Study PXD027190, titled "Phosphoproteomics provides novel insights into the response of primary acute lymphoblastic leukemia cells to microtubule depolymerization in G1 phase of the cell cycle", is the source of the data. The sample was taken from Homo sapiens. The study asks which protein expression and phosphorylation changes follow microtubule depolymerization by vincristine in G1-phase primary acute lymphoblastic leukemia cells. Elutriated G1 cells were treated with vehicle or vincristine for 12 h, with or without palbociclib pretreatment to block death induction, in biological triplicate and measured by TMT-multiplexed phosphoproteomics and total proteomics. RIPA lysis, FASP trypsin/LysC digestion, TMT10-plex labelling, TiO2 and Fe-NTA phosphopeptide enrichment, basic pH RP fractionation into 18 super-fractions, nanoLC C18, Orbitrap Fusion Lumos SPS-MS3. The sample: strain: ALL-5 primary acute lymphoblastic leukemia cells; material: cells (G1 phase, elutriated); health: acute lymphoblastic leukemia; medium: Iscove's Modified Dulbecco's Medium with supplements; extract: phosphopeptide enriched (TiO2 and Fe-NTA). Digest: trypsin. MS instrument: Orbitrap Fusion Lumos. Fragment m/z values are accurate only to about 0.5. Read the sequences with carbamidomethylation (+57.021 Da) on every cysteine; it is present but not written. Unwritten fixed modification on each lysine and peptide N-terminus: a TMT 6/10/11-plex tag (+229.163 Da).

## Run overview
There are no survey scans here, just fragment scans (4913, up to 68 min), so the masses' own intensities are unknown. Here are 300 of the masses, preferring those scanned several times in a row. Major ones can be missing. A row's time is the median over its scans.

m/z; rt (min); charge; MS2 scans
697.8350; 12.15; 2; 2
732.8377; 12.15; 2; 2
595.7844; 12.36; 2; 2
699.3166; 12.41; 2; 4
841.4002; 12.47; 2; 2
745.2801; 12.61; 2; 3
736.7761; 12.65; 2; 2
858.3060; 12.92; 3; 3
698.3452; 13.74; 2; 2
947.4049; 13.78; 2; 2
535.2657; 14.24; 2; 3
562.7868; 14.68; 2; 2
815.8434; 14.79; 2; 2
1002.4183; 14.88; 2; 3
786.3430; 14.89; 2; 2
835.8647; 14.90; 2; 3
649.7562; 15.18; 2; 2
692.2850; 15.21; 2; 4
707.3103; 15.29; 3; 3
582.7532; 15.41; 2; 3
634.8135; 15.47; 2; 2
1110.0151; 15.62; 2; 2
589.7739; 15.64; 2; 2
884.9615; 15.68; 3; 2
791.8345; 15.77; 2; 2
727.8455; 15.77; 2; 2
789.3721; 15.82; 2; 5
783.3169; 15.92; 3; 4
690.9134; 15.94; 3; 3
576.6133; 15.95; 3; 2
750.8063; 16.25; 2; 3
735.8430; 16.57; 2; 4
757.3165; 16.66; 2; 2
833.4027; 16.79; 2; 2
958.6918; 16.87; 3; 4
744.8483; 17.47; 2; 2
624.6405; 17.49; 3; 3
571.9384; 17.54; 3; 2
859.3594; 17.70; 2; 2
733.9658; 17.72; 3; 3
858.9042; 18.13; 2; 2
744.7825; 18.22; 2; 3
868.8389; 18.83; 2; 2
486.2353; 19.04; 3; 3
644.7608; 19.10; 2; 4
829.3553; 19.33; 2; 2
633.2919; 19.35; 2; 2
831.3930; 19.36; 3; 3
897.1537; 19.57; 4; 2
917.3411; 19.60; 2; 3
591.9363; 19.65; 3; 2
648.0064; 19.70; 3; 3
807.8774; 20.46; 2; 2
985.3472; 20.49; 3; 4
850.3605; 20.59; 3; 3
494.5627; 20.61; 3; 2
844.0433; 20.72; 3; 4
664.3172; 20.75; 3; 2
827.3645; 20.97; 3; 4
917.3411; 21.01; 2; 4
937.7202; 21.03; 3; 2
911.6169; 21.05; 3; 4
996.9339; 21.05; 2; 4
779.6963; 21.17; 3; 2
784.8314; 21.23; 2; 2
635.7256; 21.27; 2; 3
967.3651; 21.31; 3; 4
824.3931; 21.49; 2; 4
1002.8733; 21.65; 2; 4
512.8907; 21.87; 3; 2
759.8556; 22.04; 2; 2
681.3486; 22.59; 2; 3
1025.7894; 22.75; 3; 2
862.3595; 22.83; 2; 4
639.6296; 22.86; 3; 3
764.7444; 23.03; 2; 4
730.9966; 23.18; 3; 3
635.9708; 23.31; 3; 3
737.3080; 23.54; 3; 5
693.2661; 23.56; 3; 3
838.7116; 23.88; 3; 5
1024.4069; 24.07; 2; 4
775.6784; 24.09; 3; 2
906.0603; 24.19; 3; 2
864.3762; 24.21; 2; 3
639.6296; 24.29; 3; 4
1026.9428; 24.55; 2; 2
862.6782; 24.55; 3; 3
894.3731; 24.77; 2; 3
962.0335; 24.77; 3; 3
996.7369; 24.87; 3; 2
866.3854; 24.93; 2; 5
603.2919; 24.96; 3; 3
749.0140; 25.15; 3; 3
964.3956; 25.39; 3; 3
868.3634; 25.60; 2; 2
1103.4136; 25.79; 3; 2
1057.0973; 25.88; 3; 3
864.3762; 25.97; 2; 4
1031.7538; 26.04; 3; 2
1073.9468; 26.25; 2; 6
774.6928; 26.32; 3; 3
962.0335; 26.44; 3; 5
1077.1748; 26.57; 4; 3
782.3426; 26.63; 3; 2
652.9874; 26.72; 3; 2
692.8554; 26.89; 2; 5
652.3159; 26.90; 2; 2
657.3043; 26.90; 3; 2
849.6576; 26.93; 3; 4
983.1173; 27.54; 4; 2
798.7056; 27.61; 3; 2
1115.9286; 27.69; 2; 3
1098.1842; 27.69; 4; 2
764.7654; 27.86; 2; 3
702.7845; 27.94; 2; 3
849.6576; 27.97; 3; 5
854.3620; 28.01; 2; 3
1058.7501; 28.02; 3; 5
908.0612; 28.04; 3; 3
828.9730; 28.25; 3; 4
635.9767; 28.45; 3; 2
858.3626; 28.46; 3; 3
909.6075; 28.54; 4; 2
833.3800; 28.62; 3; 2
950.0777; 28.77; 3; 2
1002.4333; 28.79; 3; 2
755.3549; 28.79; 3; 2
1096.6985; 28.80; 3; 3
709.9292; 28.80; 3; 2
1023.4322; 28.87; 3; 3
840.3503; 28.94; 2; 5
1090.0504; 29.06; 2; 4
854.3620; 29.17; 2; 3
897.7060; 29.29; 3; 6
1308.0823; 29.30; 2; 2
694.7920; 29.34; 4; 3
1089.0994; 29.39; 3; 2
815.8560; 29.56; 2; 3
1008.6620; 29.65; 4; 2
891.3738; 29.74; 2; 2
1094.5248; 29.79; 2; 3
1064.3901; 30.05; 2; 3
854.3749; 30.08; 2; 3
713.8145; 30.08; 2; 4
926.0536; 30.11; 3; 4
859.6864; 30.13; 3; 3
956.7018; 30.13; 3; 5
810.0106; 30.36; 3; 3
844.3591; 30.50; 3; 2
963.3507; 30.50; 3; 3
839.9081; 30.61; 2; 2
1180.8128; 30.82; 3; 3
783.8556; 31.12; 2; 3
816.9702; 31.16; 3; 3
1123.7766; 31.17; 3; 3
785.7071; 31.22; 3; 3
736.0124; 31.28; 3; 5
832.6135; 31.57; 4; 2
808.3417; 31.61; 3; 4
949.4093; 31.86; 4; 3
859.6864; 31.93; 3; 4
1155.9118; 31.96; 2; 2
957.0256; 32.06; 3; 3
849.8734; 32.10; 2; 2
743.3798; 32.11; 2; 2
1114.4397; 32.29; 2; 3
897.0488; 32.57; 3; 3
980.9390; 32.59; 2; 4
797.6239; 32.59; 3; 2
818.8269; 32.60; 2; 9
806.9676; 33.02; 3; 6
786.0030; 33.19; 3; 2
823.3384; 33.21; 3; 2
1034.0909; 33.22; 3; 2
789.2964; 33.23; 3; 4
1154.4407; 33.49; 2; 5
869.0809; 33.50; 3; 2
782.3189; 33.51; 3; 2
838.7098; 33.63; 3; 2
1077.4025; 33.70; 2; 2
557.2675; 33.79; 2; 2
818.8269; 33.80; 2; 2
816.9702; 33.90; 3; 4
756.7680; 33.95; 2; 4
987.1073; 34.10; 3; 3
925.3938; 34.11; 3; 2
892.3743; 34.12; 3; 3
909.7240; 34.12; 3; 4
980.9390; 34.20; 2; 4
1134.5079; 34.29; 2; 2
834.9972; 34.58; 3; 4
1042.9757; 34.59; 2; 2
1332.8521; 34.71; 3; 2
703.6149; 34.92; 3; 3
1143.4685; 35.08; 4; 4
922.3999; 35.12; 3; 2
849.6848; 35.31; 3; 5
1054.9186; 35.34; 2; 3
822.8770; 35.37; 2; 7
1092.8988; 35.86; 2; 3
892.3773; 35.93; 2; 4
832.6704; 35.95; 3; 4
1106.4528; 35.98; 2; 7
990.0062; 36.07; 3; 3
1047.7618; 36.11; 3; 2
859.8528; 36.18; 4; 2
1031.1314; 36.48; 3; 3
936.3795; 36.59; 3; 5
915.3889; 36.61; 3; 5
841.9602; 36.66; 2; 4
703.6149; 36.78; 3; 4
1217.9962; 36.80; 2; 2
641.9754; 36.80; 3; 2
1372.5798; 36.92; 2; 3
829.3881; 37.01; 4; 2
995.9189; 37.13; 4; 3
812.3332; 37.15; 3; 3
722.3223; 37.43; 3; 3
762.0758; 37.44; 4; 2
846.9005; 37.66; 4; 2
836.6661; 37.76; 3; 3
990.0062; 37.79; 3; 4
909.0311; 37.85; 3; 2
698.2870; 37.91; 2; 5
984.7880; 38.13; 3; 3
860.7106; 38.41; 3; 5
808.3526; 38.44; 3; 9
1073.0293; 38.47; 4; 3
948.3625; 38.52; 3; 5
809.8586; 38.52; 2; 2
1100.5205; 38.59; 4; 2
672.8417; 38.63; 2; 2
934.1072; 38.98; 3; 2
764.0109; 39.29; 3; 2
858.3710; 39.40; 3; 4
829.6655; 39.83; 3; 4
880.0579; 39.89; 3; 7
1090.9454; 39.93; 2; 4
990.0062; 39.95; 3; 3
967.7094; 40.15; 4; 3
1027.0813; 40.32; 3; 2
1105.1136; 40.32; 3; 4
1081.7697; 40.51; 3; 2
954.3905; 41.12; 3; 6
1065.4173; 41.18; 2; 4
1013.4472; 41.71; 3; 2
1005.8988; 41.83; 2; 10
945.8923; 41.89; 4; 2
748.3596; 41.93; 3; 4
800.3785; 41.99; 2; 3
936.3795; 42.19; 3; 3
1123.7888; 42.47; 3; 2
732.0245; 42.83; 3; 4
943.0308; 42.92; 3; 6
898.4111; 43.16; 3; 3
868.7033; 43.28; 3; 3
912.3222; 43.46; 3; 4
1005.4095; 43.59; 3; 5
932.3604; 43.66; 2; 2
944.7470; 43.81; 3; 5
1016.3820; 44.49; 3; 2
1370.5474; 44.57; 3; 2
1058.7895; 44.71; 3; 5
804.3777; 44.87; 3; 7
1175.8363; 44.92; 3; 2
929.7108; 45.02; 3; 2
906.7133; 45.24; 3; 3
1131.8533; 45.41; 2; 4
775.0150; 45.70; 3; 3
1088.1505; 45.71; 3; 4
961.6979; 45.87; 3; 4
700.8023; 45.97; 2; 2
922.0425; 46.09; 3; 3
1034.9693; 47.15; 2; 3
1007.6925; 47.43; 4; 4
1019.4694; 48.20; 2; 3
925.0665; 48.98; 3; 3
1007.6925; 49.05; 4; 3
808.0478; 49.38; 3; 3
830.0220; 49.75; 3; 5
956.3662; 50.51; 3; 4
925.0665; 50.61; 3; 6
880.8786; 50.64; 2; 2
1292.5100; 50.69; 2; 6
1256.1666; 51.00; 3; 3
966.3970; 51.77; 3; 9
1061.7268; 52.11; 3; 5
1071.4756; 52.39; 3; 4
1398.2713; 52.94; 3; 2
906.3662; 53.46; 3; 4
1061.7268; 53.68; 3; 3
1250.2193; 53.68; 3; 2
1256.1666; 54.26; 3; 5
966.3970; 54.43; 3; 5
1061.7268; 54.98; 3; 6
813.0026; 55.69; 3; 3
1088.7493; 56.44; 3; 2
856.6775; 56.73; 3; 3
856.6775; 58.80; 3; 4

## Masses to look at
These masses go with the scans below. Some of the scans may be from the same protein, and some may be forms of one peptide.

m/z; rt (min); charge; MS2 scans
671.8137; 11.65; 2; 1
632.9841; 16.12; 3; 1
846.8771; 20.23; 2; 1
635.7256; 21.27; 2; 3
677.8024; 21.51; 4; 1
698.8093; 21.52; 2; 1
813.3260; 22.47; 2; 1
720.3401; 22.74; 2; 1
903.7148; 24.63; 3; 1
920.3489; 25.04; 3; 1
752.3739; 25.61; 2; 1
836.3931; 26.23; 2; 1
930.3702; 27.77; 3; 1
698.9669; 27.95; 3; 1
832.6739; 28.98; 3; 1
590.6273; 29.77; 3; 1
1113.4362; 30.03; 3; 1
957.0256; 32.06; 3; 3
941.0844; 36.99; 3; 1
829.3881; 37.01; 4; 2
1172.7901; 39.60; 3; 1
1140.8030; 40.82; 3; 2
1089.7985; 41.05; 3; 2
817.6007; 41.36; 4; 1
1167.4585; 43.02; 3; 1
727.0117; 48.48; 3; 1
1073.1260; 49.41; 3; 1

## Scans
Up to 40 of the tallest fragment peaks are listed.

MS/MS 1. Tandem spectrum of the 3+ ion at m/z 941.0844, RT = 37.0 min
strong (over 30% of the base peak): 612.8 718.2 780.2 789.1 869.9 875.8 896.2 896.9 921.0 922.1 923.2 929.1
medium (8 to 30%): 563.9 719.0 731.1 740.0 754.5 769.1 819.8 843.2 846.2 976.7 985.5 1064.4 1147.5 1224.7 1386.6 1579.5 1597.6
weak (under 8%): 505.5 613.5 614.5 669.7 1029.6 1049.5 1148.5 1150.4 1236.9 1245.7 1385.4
Marked peaks: no ion series assigned
Ranking: unknown

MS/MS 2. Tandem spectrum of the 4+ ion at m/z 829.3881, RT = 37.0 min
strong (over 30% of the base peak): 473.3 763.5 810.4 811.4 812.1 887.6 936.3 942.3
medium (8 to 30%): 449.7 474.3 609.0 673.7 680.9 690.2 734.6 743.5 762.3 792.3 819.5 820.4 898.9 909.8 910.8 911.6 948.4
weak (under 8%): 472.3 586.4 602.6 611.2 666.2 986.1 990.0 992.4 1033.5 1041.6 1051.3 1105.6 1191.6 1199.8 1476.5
Marked peaks: y2 = 473.3, y13 2+ = 812.1, b15-H2O 2+ = 887.6, y2 M+1 = 474.3, y9 2+ = 609.0, y6 = 898.9, y4 = 673.7, y17 2+ = 990.0, y9-NH3 = 1199.8, y3 = 586.4, b4 = 602.6
Ranking:
#1 TASIS(ph)SS(ph)PSEGTPTVGSYGCTPQSLPK - long shot
#2 TASISS(ph)S(ph)PSEGTPTVGSYGCTPQSLPK - long shot
#3 TASISSS(ph)PS(ph)EGTPTVGSYGCTPQSLPK - long shot
#4 TAS(ph)ISSS(ph)PSEGTPTVGSYGCTPQSLPK - long shot
The fragments leave the site open.
Source protein: La-related protein 1 (LARP1, Q6PKG0), if the peptide is right

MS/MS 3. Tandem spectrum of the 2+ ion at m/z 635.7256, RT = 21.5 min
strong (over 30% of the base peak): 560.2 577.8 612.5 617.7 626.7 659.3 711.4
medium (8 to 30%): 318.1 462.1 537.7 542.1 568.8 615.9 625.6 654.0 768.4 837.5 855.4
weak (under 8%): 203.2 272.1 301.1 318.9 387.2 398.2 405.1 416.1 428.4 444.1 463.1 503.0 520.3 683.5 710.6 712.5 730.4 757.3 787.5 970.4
Marked peaks: b5 = 711.4, p-H2O 2+ = 626.7, y5 = 560.2, y6 = 659.3, y5-H3PO4 = 462.1, b7-H2O = 837.5, y3-H3PO4 = 318.1, y5-H2O = 542.1, b6 = 768.4, b7 = 855.4, b8 = 970.4, y4 = 503.0, y3 = 416.1, y2 = 301.1, b5 M+1 = 712.5, y4-H3PO4 = 405.1, y5-H3PO4 M+1 = 463.1, y2-H3PO4 = 203.2
Ranking:
#1 GS(ph)SAVGSDS(ph)D - toss-up
#2 GSS(ph)AVGSDS(ph)D - long shot
The fragments leave the site open.
Source protein: Integrator complex subunit 3 (INTS3, Q68E01)

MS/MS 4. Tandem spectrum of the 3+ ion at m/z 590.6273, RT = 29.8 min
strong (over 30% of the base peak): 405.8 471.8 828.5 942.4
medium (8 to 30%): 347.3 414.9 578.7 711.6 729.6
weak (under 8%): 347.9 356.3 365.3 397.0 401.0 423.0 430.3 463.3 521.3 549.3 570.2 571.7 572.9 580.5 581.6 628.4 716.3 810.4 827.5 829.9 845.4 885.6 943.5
Marked peaks: y7 2+ = 471.8, b6-H2O 2+ = 405.8, b6 = 828.5, y7 = 942.4, b5-H2O = 711.6, b6 2+ = 414.9, b5 = 729.6, y8 2+ = 521.3, y9 2+ = 571.7, b6-H2O = 810.4, y6 = 845.4
Ranking:
#1 SLPTTVPES(ph)PNYR - very likely
#2 SLPTTVPESPNY(ph)R - long shot
The fragments leave the site open.
Source protein: La-related protein 1 (LARP1, Q6PKG0)

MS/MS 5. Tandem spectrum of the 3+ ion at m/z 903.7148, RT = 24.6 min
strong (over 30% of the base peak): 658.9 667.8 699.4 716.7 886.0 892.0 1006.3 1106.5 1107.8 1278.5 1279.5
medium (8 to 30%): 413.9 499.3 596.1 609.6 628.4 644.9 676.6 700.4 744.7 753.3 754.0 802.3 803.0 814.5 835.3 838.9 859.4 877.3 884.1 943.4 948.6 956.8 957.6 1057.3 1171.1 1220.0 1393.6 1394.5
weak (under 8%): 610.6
Marked peaks: b11-H3PO4 2+ = 667.8, b11 2+ = 716.7, y11 = 1278.5, y9 = 1106.5, b10 2+ = 658.9, y6 = 699.4, y11 M+1 = 1279.5, b16 2+ = 1006.3, b13-H3PO4 2+ = 753.3, b14 2+ = 884.1, b13 2+ = 802.3, b12 2+ = 744.7, b20 2+ = 1220.0, y7 = 814.5, b15 2+ = 948.6, y6 M+1 = 700.4, y4 = 499.3, b14-H3PO4 2+ = 835.3, y12 = 1393.6, b9 2+ or b10-H3PO4 2+ = 609.6, y8 = 943.4, b18-H3PO4 2+ = 1057.3, b16-H3PO4 2+ = 956.8, y12 M+1 = 1394.5, y5 = 628.4, b5 2+ = 413.9
Ranking:
#1 GRSS(ph)ESSCGVDGDYEDAELNPR - long shot
#2 GRS(ph)SESSCGVDGDYEDAELNPR - long shot
#3 GRSSESS(ph)CGVDGDYEDAELNPR - long shot
#4 GRSSES(ph)SCGVDGDYEDAELNPR - long shot
The fragments leave the site open.
Source protein: Breakpoint cluster region protein (BCR, P11274)

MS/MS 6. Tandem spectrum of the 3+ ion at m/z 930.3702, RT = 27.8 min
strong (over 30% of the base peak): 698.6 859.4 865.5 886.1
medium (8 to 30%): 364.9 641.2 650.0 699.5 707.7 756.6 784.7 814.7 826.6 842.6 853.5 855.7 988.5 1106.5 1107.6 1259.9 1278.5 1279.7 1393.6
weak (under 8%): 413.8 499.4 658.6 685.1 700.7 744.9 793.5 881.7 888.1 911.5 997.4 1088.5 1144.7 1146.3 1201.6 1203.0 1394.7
Marked peaks: b10 2+ = 698.6, y11 = 1278.5, b11 2+ = 756.6, b12 2+ = 784.7, y11 M+1 = 1279.7, b11-H3PO4 2+ = 707.7, b15 2+ = 988.5, y9 = 1106.5, b20 2+ = 1259.9, b13 2+ = 842.6, b10-H3PO4 2+ = 650.0, y15 2+ = 855.7, b5-H3PO4 2+ = 364.9, y9 M+1 = 1107.6, b5 = 826.6, y7 = 814.7, y12 = 1393.6, y4 = 499.4, b5 2+ = 413.8, y12 M+1 = 1394.7, b13-H3PO4 2+ = 793.5, b18 2+ = 1146.3, y9-H2O = 1088.5
Ranking:
#1 GRS(ph)SESS(ph)CGVDGDYEDAELNPR - long shot
#2 GRSS(ph)ESS(ph)CGVDGDYEDAELNPR - long shot
#3 GRS(ph)SES(ph)SCGVDGDYEDAELNPR - long shot
#4 GRSS(ph)ES(ph)SCGVDGDYEDAELNPR - long shot
The fragments leave the site open.
Source protein: Breakpoint cluster region protein (BCR, P11274)

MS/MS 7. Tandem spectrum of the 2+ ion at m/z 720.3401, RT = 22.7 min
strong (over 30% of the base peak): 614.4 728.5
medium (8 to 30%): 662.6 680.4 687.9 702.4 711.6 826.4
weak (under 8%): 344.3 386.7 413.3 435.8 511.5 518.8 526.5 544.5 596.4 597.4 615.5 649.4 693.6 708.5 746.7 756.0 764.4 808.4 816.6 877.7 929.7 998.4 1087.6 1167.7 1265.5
Marked peaks: y5 = 614.4, b5-H3PO4 = 728.5, b5 = 826.4, b2-H3PO4 = 413.3, y8 = 929.7, b3-H3PO4 = 526.5, b4-H2O = 693.6, y5 M+1 = 615.5, y7 = 816.6, b9-H3PO4 = 1167.7, b5-H2O = 808.4, b1 = 344.3, b9 = 1265.5, y9-H3PO4 = 998.4
Ranking:
#1 NS(ph)LSDPNIDR - near certain
Source protein: Rho GTPase-activating protein 35 (ARHGAP35, Q9NRY4)

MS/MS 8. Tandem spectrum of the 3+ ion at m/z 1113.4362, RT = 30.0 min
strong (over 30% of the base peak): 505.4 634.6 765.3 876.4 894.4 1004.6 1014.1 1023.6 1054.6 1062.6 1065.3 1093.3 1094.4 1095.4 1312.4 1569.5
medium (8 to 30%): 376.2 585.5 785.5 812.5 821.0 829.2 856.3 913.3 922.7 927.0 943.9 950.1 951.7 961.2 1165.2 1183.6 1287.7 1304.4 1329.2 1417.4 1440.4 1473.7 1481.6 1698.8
Marked peaks: b16 2+ = 1094.4, b9 = 1312.4, y5 = 894.4, y4 = 765.3, y3 or y8 2+ = 634.6, b11 = 1569.5, y6 = 1023.6, y12-H2O 2+ or y5-H2O = 876.4, y14 2+ = 1014.1, b7 = 1054.6, y2 = 505.4, y13 2+ = 950.1, y1 = 376.2, b10 = 1440.4, b12 = 1698.8, b21 2+ = 1417.4, b8 = 1183.6, b19 2+ = 1287.7, y11 2+ = 821.0, b20-H3PO4 2+ = 1304.4, b11 2+ = 785.5
Ranking:
#1 QDNDT(ph)GNEEQEEEEDDEEEMEEK - near certain
Source protein: Probable ATP-dependent RNA helicase DDX10 (DDX10, Q13206)

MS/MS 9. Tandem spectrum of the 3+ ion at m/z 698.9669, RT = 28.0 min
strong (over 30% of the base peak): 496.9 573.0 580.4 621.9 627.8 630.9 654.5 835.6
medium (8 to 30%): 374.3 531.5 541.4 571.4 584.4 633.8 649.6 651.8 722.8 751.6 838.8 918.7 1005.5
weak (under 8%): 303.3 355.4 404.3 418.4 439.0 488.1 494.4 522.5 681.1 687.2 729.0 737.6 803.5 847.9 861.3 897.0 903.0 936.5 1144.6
Marked peaks: b5 = 835.6, y9 2+ = 496.9, y11 2+ = 630.9, y11-H2O 2+ = 621.9, y10 2+ or b9-H3PO4 2+ = 580.4, y5 = 584.4, b6-H2O = 918.7, b7-H3PO4 = 1005.5, y6 = 751.6, b6-H3PO4 or y7 = 838.8, y10-H3PO4 2+ = 531.5, b3-H3PO4 = 541.4, y3 = 374.3, y10-H2O 2+ = 571.4, y2 = 303.3, y9-H2O 2+ = 488.1, b14 2+ = 897.0, b14-H3PO4 2+ = 847.9, y14-H2O 2+ = 803.5, b5-H3PO4 = 737.6, y13 2+ = 729.0, b6 = 936.5
Ranking:
#1 QNS(ph)PVTS(ph)PGSS(ph)PLAQR - likely
#2 QNS(ph)PVTSPGS(ph)S(ph)PLAQR - long shot
#3 QNS(ph)PVT(ph)SPGSS(ph)PLAQR - long shot
The fragments leave the site open.
Source protein: E3 ubiquitin-protein ligase CBL-B (CBLB, Q13191)

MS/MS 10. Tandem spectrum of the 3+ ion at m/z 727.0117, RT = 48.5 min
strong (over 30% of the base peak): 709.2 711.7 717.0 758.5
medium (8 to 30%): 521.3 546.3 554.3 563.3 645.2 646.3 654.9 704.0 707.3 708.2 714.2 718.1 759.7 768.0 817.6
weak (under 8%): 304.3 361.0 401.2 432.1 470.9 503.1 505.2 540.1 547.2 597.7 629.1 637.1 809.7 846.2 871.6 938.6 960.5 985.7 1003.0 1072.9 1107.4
Marked peaks: b10 2+ = 711.7, y6 = 758.5, y5 = 645.2, b11 2+ = 768.0, y4 = 546.3, b7 2+ = 554.3, b12 2+ = 817.6, y6 M+1 = 759.7, y5 M+1 = 646.3, b9 2+ = 654.9, b14 2+ = 938.6, y4 M+1 = 547.2, b8 2+ = 597.7, y7 = 871.6, b15 2+ = 1003.0, b7 = 1107.4, b6 = 960.5, y8 = 985.7, y2 = 304.3, y3 = 432.1, b5 = 846.2
Ranking:
#1 FS(ph)AACNFSNILVNQER - very likely
Source protein: Endonuclease/exonuclease/phosphatase family domain-containing protein 1 (EEPD1, Q7L9B9)

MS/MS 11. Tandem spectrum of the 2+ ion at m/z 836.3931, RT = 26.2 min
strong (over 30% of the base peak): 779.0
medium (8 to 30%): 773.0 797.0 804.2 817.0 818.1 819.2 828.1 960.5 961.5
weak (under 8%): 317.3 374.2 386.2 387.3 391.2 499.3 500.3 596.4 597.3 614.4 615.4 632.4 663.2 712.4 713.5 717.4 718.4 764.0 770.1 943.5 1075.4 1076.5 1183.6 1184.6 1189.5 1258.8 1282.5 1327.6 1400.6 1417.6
Marked peaks: y8 = 960.5, b4-H3PO4 = 614.4, b4 = 712.4, b3-H3PO4 = 499.3, b2-H3PO4 = 386.2, y6 = 717.4, y9 = 1075.4, y3 = 391.2, b1 = 317.3, b9-H3PO4 = 1183.6, y3-NH3 = 374.2
Ranking:
#1 SS(ph)IDNENLVSER - likely
#2 S(ph)SIDNENLVSER - long shot
The fragments leave the site open.
Source protein: A-kinase anchor protein 9 (AKAP9, Q99996)

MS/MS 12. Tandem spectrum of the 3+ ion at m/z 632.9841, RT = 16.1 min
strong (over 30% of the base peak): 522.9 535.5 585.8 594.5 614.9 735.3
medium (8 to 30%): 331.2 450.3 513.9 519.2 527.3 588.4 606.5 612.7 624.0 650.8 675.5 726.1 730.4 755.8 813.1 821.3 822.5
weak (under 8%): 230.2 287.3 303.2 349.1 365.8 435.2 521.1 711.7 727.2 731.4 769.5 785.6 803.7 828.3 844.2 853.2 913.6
Marked peaks: y13 2+ or y14-H3PO4 2+ = 735.3, y10-H3PO4 2+ or y14 3+ = 522.9, b8 2+ = 535.5, b11-H3PO4 2+ = 675.5, y7-H3PO4 = 730.4, b14-H3PO4 2+ = 813.1, b1 = 331.2, b12-H3PO4 2+ = 726.1, y4 = 450.3, y5-H3PO4 or y9-H2O 2+ = 519.2, b3 = 527.3, y7 = 828.3, b13-H3PO4 2+ = 769.5, y7-H3PO4 2+ = 365.8, a1 = 303.2, y3 = 349.1, b7 = 913.6
Ranking:
#1 TPVVESARPNS(ph)TSSR - very likely
Source protein: Autism susceptibility gene 2 protein (AUTS2, Q8WXX7)

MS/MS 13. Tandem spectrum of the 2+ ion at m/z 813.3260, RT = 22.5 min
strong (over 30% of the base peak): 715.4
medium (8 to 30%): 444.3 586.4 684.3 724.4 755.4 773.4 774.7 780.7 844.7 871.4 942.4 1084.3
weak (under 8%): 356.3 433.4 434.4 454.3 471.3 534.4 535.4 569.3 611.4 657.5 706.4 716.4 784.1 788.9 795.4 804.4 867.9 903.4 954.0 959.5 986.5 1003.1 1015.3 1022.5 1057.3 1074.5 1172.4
Marked peaks: b5 = 755.4, b4 = 684.3, y4 = 444.3, y7-H3PO4 = 773.4, y8 = 942.4, y7 = 871.4, b8-H3PO4 = 1084.3, b4-H3PO4 = 586.4, p-H2O 2+ = 804.4, b3 = 569.3, b5-H3PO4 = 657.5, b3-H3PO4 = 471.3, y9-H3PO4 = 959.5, b7 = 1015.3, b2-H3PO4 = 356.3, y5 = 611.4, y10-H3PO4 = 1074.5, b2 = 454.3
Ranking:
#1 GS(ph)DDAPYS(ph)PTAR - near certain
Source protein: Lysine-specific demethylase PHF2 (PHF2, O75151)

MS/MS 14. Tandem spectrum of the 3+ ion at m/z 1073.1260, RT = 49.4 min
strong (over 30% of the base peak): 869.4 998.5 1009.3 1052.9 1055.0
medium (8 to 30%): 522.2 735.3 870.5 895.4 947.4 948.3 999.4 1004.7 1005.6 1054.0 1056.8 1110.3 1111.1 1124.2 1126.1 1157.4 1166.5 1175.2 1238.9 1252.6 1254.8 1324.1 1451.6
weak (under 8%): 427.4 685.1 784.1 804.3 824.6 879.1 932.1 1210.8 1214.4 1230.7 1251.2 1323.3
Marked peaks: y7 = 869.4, y8 = 998.5, y17-H2O 2+ or y17-NH3 2+ = 1052.9, b7 = 1009.3, b18 2+ = 1175.2, y16 2+ or b16-H3PO4 2+ = 1004.7, y8 M+1 = 999.4, b18-H3PO4 2+ = 1126.1, y7 M+1 = 870.5, b5 = 735.3, b15-H3PO4 2+ = 947.4, b17 2+ = 1110.3, b6 = 895.4, b11 = 1451.6, y4 = 522.2, b14 2+ = 932.1, b19-H2O 2+ = 1214.4, b3-H3PO4 = 427.4, b12 2+ = 784.1
Ranking:
#1 AGS(ph)PLCNSNLQDS(ph)EEDIEPSYSLFR - likely
#2 AGS(ph)PLCNS(ph)NLQDSEEDIEPSYSLFR - long shot
The fragments leave the site open.
Source protein: Rho GTPase-activating protein 35 (ARHGAP35, Q9NRY4)

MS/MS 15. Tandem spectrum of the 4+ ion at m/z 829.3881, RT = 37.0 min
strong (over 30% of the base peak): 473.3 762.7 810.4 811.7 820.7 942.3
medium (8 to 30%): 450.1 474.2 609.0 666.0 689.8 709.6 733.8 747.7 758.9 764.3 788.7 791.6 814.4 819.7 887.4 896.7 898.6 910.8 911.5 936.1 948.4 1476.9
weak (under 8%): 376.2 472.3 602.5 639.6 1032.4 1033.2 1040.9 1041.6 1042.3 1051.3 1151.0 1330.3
Marked peaks: y13 2+ = 811.7, y2 = 473.3, y12 2+ = 762.7, y11 2+ = 733.8, y15 2+ = 910.8, y2 M+1 = 474.2, b15-H2O 2+ = 887.4, b13-H3PO4 2+ or b12 2+ = 747.7, y6 = 898.6, b15 2+ = 896.7, y9 2+ = 609.0, y6 2+ = 450.1, b18-H2O 2+ = 1040.9, b4 = 602.5, b3-NH3 = 472.3, y1 = 376.2
Ranking:
#1 TASISS(ph)S(ph)PSEGTPTVGSYGCTPQSLPK - long shot
#2 TASISSS(ph)PS(ph)EGTPTVGSYGCTPQSLPK - long shot
#3 TASISSS(ph)PSEGT(ph)PTVGSYGCTPQSLPK - long shot
#4 TASIS(ph)SS(ph)PSEGTPTVGSYGCTPQSLPK - long shot
The fragments leave the site open.
Source protein: La-related protein 1 (LARP1, Q6PKG0), if the peptide is right

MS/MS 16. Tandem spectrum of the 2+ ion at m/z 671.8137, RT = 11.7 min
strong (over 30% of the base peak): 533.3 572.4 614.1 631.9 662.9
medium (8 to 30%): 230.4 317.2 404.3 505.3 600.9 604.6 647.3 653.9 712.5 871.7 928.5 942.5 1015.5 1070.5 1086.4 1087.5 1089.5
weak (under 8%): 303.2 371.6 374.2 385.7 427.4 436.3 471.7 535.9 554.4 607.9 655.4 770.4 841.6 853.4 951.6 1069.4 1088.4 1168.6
Marked peaks: y5 = 572.4, p-H2O 2+ = 662.9, b3 = 533.3, y7-H3PO4 = 712.5, b8-H3PO4 = 942.5, y9-H3PO4 = 928.5, b9-H3PO4 = 1070.5, a3 = 505.3, b1 = 317.2, b2 = 404.3, y3 = 374.2, y2 = 303.2, y8-H3PO4 = 841.6, y5-H2O = 554.4, b9 = 1168.6, b6-H3PO4 = 770.4
Ranking:
#1 SSEAS(ph)PTAQR - near certain
Source protein: BRCA1-associated protein (BRAP, Q7Z569)

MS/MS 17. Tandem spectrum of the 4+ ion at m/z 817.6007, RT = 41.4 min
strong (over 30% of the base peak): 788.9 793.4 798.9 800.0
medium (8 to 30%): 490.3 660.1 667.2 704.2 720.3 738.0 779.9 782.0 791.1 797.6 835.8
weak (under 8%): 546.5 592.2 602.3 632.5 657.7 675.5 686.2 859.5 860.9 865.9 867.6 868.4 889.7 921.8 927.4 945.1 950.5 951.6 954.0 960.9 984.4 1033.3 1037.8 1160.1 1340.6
Marked peaks: p-H3PO4 4+ = 793.4, y17 3+ = 835.8, y4 = 704.2, y9 2+ = 667.2, y2 = 490.3, y12 2+ = 889.7, y8 2+ = 602.3, b6 = 950.5, y13 2+ = 954.0, b4-H2O = 675.5, y13-H2O 2+ = 945.1, b3 = 592.2, b20-H3PO4 2+ = 1340.6
Ranking:
#1 NTFTAWS(ph)DEES(ph)DYEIDDRDVNK - toss-up
#2 NTFTAWS(ph)DEESDY(ph)EIDDRDVNK - long shot
#3 NTFTAWSDEES(ph)DY(ph)EIDDRDVNK - long shot
The fragments leave the site open.
Source protein: La-related protein 1 (LARP1, Q6PKG0), if the peptide is right

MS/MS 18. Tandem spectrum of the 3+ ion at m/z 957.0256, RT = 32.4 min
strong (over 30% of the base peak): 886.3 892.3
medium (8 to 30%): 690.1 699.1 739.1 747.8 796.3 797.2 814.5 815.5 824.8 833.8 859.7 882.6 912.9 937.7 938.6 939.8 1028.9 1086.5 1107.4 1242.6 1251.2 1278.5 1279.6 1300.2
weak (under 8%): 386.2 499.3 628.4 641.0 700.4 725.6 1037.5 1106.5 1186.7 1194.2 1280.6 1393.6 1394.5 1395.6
Marked peaks: b13 2+ = 882.6, b9-H3PO4 = 1279.6, b12 2+ = 824.8, y16 2+ = 938.6, b10 2+ = 739.1, b19 2+ = 1242.6, b10-H3PO4 2+ = 690.1, b11 2+ or y7-H2O = 796.3, y11 = 1278.5, y7 = 814.5, b9-H3PO4 M+1 = 1280.6, y9 = 1106.5, y5 = 628.4, y4 = 499.3, y3 = 386.2, y12 = 1393.6
Ranking:
#1 GRSS(ph)ES(ph)S(ph)CGVDGDYEDAELNPR - long shot
#2 GRS(ph)SES(ph)S(ph)CGVDGDYEDAELNPR - long shot
#3 GRS(ph)S(ph)ESS(ph)CGVDGDYEDAELNPR - long shot
#4 GRS(ph)S(ph)ES(ph)SCGVDGDYEDAELNPR - long shot
The fragments leave the site open.
Source protein: Breakpoint cluster region protein (BCR, P11274)

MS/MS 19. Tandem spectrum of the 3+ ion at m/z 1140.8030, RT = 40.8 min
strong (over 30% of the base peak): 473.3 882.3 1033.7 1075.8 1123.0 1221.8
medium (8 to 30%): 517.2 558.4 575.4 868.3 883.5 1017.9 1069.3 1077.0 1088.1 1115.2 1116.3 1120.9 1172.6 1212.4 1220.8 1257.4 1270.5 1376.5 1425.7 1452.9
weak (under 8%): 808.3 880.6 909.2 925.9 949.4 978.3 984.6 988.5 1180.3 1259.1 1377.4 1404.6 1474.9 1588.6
Marked peaks: b6 = 882.3, y17 2+ = 1221.8, y2 = 473.3, y15-H3PO4 2+ = 1033.7, b22-H3PO4 2+ = 1425.7, y18 2+ = 1270.5, b6 M+1 = 883.5, y12 2+ = 868.3, b9 = 1257.4, y7 2+ = 558.4, b16 2+ = 1088.1, y17-H2O 2+ = 1212.4, a10 = 1376.5, b3 = 517.2, y17-H3PO4 2+ = 1172.6, y21 2+ = 1452.9, b22 2+ = 1474.9, b12-H3PO4 = 1588.6, b10 = 1404.6, y13 2+ = 925.9
Ranking:
#1 DGDSYDPYDFS(ph)DTEEEMPQVHT(ph)PK - very likely
#2 DGDSYDPYDFSDT(ph)EEEMPQVHT(ph)PK - long shot
The fragments leave the site open.
Source protein: DNA replication licensing factor MCM3 (MCM3, P25205)

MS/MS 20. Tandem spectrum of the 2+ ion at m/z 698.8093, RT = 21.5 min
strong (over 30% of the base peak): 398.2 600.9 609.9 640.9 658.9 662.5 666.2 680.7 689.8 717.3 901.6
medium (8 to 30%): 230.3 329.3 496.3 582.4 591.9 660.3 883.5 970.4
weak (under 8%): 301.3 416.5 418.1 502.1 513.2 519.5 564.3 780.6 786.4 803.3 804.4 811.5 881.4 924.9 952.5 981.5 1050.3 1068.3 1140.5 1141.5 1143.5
Marked peaks: y7 = 901.6, b2-H3PO4 = 398.2, p-H2O 2+ = 689.8, y5 = 717.3, b4-H2O = 662.5, b2 = 496.3, b1 = 329.3, y8-H3PO4 = 970.4, y7-H2O = 883.5, b4-H3PO4 = 582.4, y6 = 804.4, a1 = 301.3, y8 = 1068.3, y6-H2O = 786.4, y2 = 418.1, y3-NH3 = 502.1, b7-H3PO4 = 881.4, b6-H3PO4 = 780.6, y3 = 519.5
Ranking:
#1 VS(ph)PSPTTY(ph)R - very likely
Source protein: Breakpoint cluster region protein (BCR, P11274)

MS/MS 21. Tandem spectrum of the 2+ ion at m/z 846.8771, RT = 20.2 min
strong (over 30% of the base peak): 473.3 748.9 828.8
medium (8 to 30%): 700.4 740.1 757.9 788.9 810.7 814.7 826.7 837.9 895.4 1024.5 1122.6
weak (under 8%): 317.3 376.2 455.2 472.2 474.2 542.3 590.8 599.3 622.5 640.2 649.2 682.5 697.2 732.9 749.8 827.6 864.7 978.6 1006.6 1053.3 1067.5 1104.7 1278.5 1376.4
Marked peaks: y2 = 473.3, b9-H3PO4 = 1122.6, y5-H3PO4 or b5-H3PO4 = 700.4, p-H2O 2+ = 837.9, y6 = 895.4, y1 = 376.2, b1 = 317.3, y4-H3PO4 = 599.3, y4 = 697.2, y10-H3PO4 = 1278.5, y3-H3PO4 = 542.3, y2 M+1 = 474.2
Ranking:
#1 SPCGS(ph)PTGS(ph)PK - very likely
Source protein: E3 ubiquitin-protein ligase CBL-B (CBLB, Q13191)

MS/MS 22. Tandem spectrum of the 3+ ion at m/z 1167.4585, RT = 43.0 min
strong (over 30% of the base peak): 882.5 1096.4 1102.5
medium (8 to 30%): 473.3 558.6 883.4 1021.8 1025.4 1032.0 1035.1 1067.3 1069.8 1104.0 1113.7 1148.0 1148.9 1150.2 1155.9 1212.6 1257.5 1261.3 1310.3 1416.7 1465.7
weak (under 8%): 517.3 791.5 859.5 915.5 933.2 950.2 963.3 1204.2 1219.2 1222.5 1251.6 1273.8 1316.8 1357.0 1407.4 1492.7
Compared with scan 19, this peptide measures about 79.97 Da heavier. Recurring here: that scan's b3, b6, b9, y2 and y7 2+. Moved by the same mass, divided by the ion's charge: scan 19's y18 2+ to 1310.3, y21 2+ to 1492.7.
Marked peaks: b6 = 882.5, y18-H3PO4 2+ or y17 2+ = 1261.3, y15-H2O 2+ = 1113.7, y7 2+ = 558.6, y18 2+ = 1310.3, y2 = 473.3, b9 = 1257.5, y17-H3PO4 2+ = 1212.6, b22-H3PO4 2+ = 1465.7, b6 M+1 = 883.4, b3 = 517.3, y21 2+ = 1492.7, b14-H3PO4 2+ = 950.2, y4 = 791.5
Ranking:
#1 DGDSYDPYDFS(ph)DT(ph)EEEMPQVHT(ph)PK - likely
#2 DGDSYDPY(ph)DFS(ph)DTEEEMPQVHT(ph)PK - long shot
The fragments leave the site open.
Source protein: DNA replication licensing factor MCM3 (MCM3, P25205)

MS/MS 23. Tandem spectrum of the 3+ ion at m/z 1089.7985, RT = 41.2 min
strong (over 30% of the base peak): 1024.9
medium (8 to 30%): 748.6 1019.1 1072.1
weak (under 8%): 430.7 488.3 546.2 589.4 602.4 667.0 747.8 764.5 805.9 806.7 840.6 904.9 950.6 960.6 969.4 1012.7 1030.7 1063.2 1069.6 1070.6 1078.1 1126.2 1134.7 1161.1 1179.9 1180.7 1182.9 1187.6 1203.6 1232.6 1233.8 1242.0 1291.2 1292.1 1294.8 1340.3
Marked peaks: y10 2+ = 748.6, y6 2+ = 488.3, y5 2+ = 430.7, b8-H3PO4 = 1134.7, y3 = 589.4, y8 2+ = 602.4
Ranking:
#1 NTFTAWS(ph)DEES(ph)DYEIDDRDVNK - likely
#2 NT(ph)FTAWSDEES(ph)DYEIDDRDVNK - long shot
#3 NTFT(ph)AWSDEES(ph)DYEIDDRDVNK - long shot
The fragments leave the site open.
Source protein: La-related protein 1 (LARP1, Q6PKG0)

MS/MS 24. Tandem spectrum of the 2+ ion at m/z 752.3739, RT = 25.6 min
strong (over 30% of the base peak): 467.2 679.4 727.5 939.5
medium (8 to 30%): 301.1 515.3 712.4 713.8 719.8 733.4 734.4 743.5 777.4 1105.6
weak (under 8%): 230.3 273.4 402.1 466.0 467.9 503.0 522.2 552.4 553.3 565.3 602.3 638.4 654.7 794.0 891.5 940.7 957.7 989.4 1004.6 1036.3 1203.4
Marked peaks: y6 = 727.5, b5-H3PO4 = 679.4, b3-H3PO4 = 467.2, y8 = 939.5, b5 = 777.4, y4 = 515.3, p-H2O 2+ = 743.5, b1 = 301.1, y10-H3PO4 = 1105.6, y10 = 1203.4, b7-H3PO4 = 891.5, b7 = 989.4, a1 = 273.4, b3 = 565.3, y8 M+1 = 940.7, b8-H3PO4 = 1004.6
Ranking:
#1 APS(ph)PDPDLVQR - near certain
Source protein: Autism susceptibility gene 2 protein (AUTS2, Q8WXX7)

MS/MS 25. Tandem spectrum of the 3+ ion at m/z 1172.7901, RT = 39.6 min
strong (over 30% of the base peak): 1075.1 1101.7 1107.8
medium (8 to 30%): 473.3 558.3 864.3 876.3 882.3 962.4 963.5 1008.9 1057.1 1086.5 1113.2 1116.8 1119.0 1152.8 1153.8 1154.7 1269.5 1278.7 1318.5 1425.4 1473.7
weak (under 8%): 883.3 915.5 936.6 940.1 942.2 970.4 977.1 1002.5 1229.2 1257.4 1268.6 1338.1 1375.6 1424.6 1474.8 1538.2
Compared with scan 19, this peptide measures about 95.96 Da heavier. Shared peaks include that scan's b6, b9, y2 and y7 2+. Moved by the same mass, divided by the ion's charge: that scan's y17 2+ to 1269.5.
Marked peaks: y2 = 473.3, b6 = 882.3, b16-H2O 2+ = 1119.0, b17-H3PO4 2+ = 1152.8, y17 2+ = 1269.5, b22-H3PO4 2+ or b11-H3PO4 = 1473.7, y7 2+ = 558.3, y14 2+ = 1057.1, b6-H2O = 864.3, b9 = 1257.4, b6 M+1 = 883.3, y19 2+ = 1375.6
Ranking:
#1 DGDSYDPYDFS(ph)DT(ph)EEEM(ox)PQVHT(ph)PK - toss-up
#2 DGDS(ph)YDPYDFS(ph)DTEEEM(ox)PQVHT(ph)PK - long shot
#3 DGDS(ph)YDPY(ph)DFSDTEEEM(ox)PQVHT(ph)PK - long shot
The fragments leave the site open.
Source protein: DNA replication licensing factor MCM3 (MCM3, P25205), if the peptide is right

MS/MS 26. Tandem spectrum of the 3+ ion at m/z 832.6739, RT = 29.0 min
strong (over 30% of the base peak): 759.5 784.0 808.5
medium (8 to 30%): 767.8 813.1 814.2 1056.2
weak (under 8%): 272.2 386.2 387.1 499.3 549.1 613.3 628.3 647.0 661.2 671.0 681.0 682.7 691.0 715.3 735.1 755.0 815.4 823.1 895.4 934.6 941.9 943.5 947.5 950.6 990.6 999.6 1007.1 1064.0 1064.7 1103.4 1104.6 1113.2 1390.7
Marked peaks: b17 2+ = 1056.2, b16 2+ = 999.6, y2 = 272.2, b8 = 1103.4, b16-H3PO4 2+ = 950.6, b8 M+1 = 1104.6, y4 = 499.3, y5 = 628.3, b11 = 1390.7, b18-H3PO4 2+ = 1064.0, y8 = 943.5, b3 = 613.3
Ranking:
#1 SS(ph)ESSCGVDGDYEDAELNPR - long shot
#2 SSES(ph)SCGVDGDYEDAELNPR - long shot
#3 S(ph)SESSCGVDGDYEDAELNPR - long shot
#4 SSESS(ph)CGVDGDYEDAELNPR - long shot
The fragments leave the site open.
Source protein: Breakpoint cluster region protein (BCR, P11274)

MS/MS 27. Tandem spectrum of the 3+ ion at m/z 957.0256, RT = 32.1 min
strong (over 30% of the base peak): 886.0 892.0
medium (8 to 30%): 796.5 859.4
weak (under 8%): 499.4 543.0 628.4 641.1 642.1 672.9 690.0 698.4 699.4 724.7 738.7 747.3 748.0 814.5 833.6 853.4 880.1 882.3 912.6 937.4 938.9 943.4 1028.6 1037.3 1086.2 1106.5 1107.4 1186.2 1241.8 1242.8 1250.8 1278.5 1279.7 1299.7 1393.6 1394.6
Marked peaks: b11 2+ = 796.5, y11 = 1278.5, y6 = 699.4, b13 2+ = 882.3, b10-H3PO4 2+ = 690.0, b13-H3PO4 2+ = 833.6, y12 = 1393.6, y16 2+ = 938.9, y9 = 1106.5, b15 2+ = 1028.6, y7 = 814.5, y12 M+1 = 1394.6, y9 M+1 = 1107.4, y5 = 628.4, y4 = 499.4, y8 = 943.4
Ranking:
#1 GRS(ph)SES(ph)S(ph)CGVDGDYEDAELNPR - long shot
#2 GRSS(ph)ES(ph)S(ph)CGVDGDYEDAELNPR - long shot
#3 GRS(ph)S(ph)ESS(ph)CGVDGDYEDAELNPR - long shot
#4 GRS(ph)S(ph)ES(ph)SCGVDGDYEDAELNPR - long shot
The fragments leave the site open.
Source protein: Breakpoint cluster region protein (BCR, P11274)

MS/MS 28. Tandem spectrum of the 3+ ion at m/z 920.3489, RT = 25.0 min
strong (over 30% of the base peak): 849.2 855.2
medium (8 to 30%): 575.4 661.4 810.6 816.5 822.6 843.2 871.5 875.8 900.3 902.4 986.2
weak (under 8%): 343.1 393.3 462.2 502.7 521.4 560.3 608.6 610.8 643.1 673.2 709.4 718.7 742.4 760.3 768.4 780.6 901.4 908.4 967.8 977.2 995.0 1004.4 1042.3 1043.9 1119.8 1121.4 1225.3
Marked peaks: y16-H3PO4 2+ = 810.6, b3-H3PO4 = 575.4, y13 2+ = 661.4, y7 = 709.4, y8 = 780.6, b4-H2O = 742.4, b2-H3PO4 = 462.2, b15-H3PO4 2+ = 977.2, y19 2+ = 1043.9, y6 = 608.6, b2 = 560.3, y19-H3PO4 2+ = 995.0, b6 = 1042.3, b4 = 760.3, y11 = 1119.8, y5 = 521.4
Ranking:
#1 YS(ph)ISS(ph)DNS(ph)DTTDSHATSTSASR - toss-up
#2 YS(ph)IS(ph)SDNS(ph)DTTDSHATSTSASR - toss-up
#3 YS(ph)IS(ph)S(ph)DNSDTTDSHATSTSASR - long shot
The fragments leave the site open.
Source protein: E3 ubiquitin-protein ligase Jade-2 (JADE2, Q9NQC1)

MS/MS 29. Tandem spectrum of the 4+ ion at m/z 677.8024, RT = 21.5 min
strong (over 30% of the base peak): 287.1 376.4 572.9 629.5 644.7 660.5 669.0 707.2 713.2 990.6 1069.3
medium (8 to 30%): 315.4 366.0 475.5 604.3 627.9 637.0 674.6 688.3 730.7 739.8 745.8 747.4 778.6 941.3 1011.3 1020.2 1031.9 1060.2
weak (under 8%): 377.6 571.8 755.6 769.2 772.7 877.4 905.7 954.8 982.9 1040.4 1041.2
Marked peaks: b15 3+ or y16 3+ = 660.5, y3 2+ = 287.1, y1 = 376.4, y4 = 629.5, b17 2+ = 1069.3, b15-H3PO4 3+ = 627.9, y5 = 730.7, b14 3+ = 637.0, b14-H3PO4 3+ = 604.3, y4 2+ = 315.4, b17-H2O 2+ = 1060.2, y2 = 475.5, y5 2+ or b4 2+ = 366.0, b15-H3PO4 2+ = 941.3, b17-H3PO4 2+ = 1020.2, b16 2+ = 1040.4, b11-H3PO4 2+ = 755.6, b14-H3PO4 2+ = 905.7
Ranking:
#1 FAS(ph)DDEHDEHDENGATGPVK - near certain
Source protein: Lupus La protein (SSB, P05455)

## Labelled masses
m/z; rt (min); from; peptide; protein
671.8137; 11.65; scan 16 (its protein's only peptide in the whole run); SSEAS(ph)PTAQR; BRAP (rests on one peptide)
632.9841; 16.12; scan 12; TPVVESARPNS(ph)TSSR; AUTS2
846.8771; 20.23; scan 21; SPCGS(ph)PTGS(ph)PK; CBLB
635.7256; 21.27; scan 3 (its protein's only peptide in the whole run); GS(ph)SAVGSDS(ph)D (site uncertain); INTS3 (rests on one peptide)
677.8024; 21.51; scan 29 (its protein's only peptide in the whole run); FAS(ph)DDEHDEHDENGATGPVK; SSB (rests on one peptide)
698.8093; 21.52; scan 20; VS(ph)PSPTTY(ph)R; BCR
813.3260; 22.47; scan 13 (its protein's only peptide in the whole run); GS(ph)DDAPYS(ph)PTAR; PHF2 (rests on one peptide)
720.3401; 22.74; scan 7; NS(ph)LSDPNIDR; ARHGAP35
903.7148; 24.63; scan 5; GRSS(ph)ESSCGVDGDYEDAELNPR (site uncertain); BCR
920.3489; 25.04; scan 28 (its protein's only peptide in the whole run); YS(ph)ISS(ph)DNS(ph)DTTDSHATSTSASR (site uncertain); JADE2 (rests on one peptide)
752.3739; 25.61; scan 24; APS(ph)PDPDLVQR; AUTS2
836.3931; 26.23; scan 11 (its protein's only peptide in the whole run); SS(ph)IDNENLVSER (site uncertain); AKAP9 (rests on one peptide)
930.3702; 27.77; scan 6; GRS(ph)SESS(ph)CGVDGDYEDAELNPR (site uncertain); BCR
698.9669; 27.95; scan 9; QNS(ph)PVTS(ph)PGSS(ph)PLAQR (site uncertain); CBLB
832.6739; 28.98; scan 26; SS(ph)ESSCGVDGDYEDAELNPR (site uncertain); BCR
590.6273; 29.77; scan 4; SLPTTVPES(ph)PNYR (site uncertain); LARP1
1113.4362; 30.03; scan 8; QDNDT(ph)GNEEQEEEEDDEEEMEEK; DDX10
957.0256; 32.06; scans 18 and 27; GRSS(ph)ES(ph)S(ph)CGVDGDYEDAELNPR (site uncertain); BCR
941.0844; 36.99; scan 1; no label; -
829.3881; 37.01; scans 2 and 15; TASISS(ph)S(ph)PSEGTPTVGSYGCTPQSLPK (only a guess); LARP1, if the peptide is right
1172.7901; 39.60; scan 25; DGDSYDPYDFS(ph)DT(ph)EEEM(ox)PQVHT(ph)PK (uncertain); MCM3, if the peptide is right
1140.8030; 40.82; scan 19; DGDSYDPYDFS(ph)DTEEEMPQVHT(ph)PK (site uncertain); MCM3
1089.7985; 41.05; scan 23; NTFTAWS(ph)DEES(ph)DYEIDDRDVNK (site uncertain); LARP1
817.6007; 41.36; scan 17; NTFTAWS(ph)DEES(ph)DYEIDDRDVNK (only a guess); LARP1, if the peptide is right
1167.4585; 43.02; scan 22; DGDSYDPYDFS(ph)DT(ph)EEEMPQVHT(ph)PK (site uncertain); MCM3
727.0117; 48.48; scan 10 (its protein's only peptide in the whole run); FS(ph)AACNFSNILVNQER; EEPD1 (rests on one peptide)
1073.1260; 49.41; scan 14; AGS(ph)PLCNSNLQDS(ph)EEDIEPSYSLFR (site uncertain); ARHGAP35

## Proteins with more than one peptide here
- Scans 4 and 23: 2 peptides of La-related protein 1 (LARP1, Q6PKG0). These scans cover residues 621-642 and 766-778 of its 1096 residues. Scans 2, 15 and 17 may belong here too.
- Scans 5, 6, 18, 20, 26 and 27: 3 peptides of Breakpoint cluster region protein (BCR, P11274). These scans cover residues 233-254 and 353-361 of its 1271 residues.
- Scans 7 and 14: 2 peptides of Rho GTPase-activating protein 35 (ARHGAP35, Q9NRY4). These scans cover residues 588-597 and 973-997 of its 1499 residues.
- Scans 9 and 21: 2 peptides of E3 ubiquitin-protein ligase CBL-B (CBLB, Q13191). These scans cover residues 474-489 and 521-531 of its 982 residues.
- Scans 12 and 24: 2 peptides of Autism susceptibility gene 2 protein (AUTS2, Q8WXX7). These scans cover residues 317-327 and 946-960 of its 1259 residues.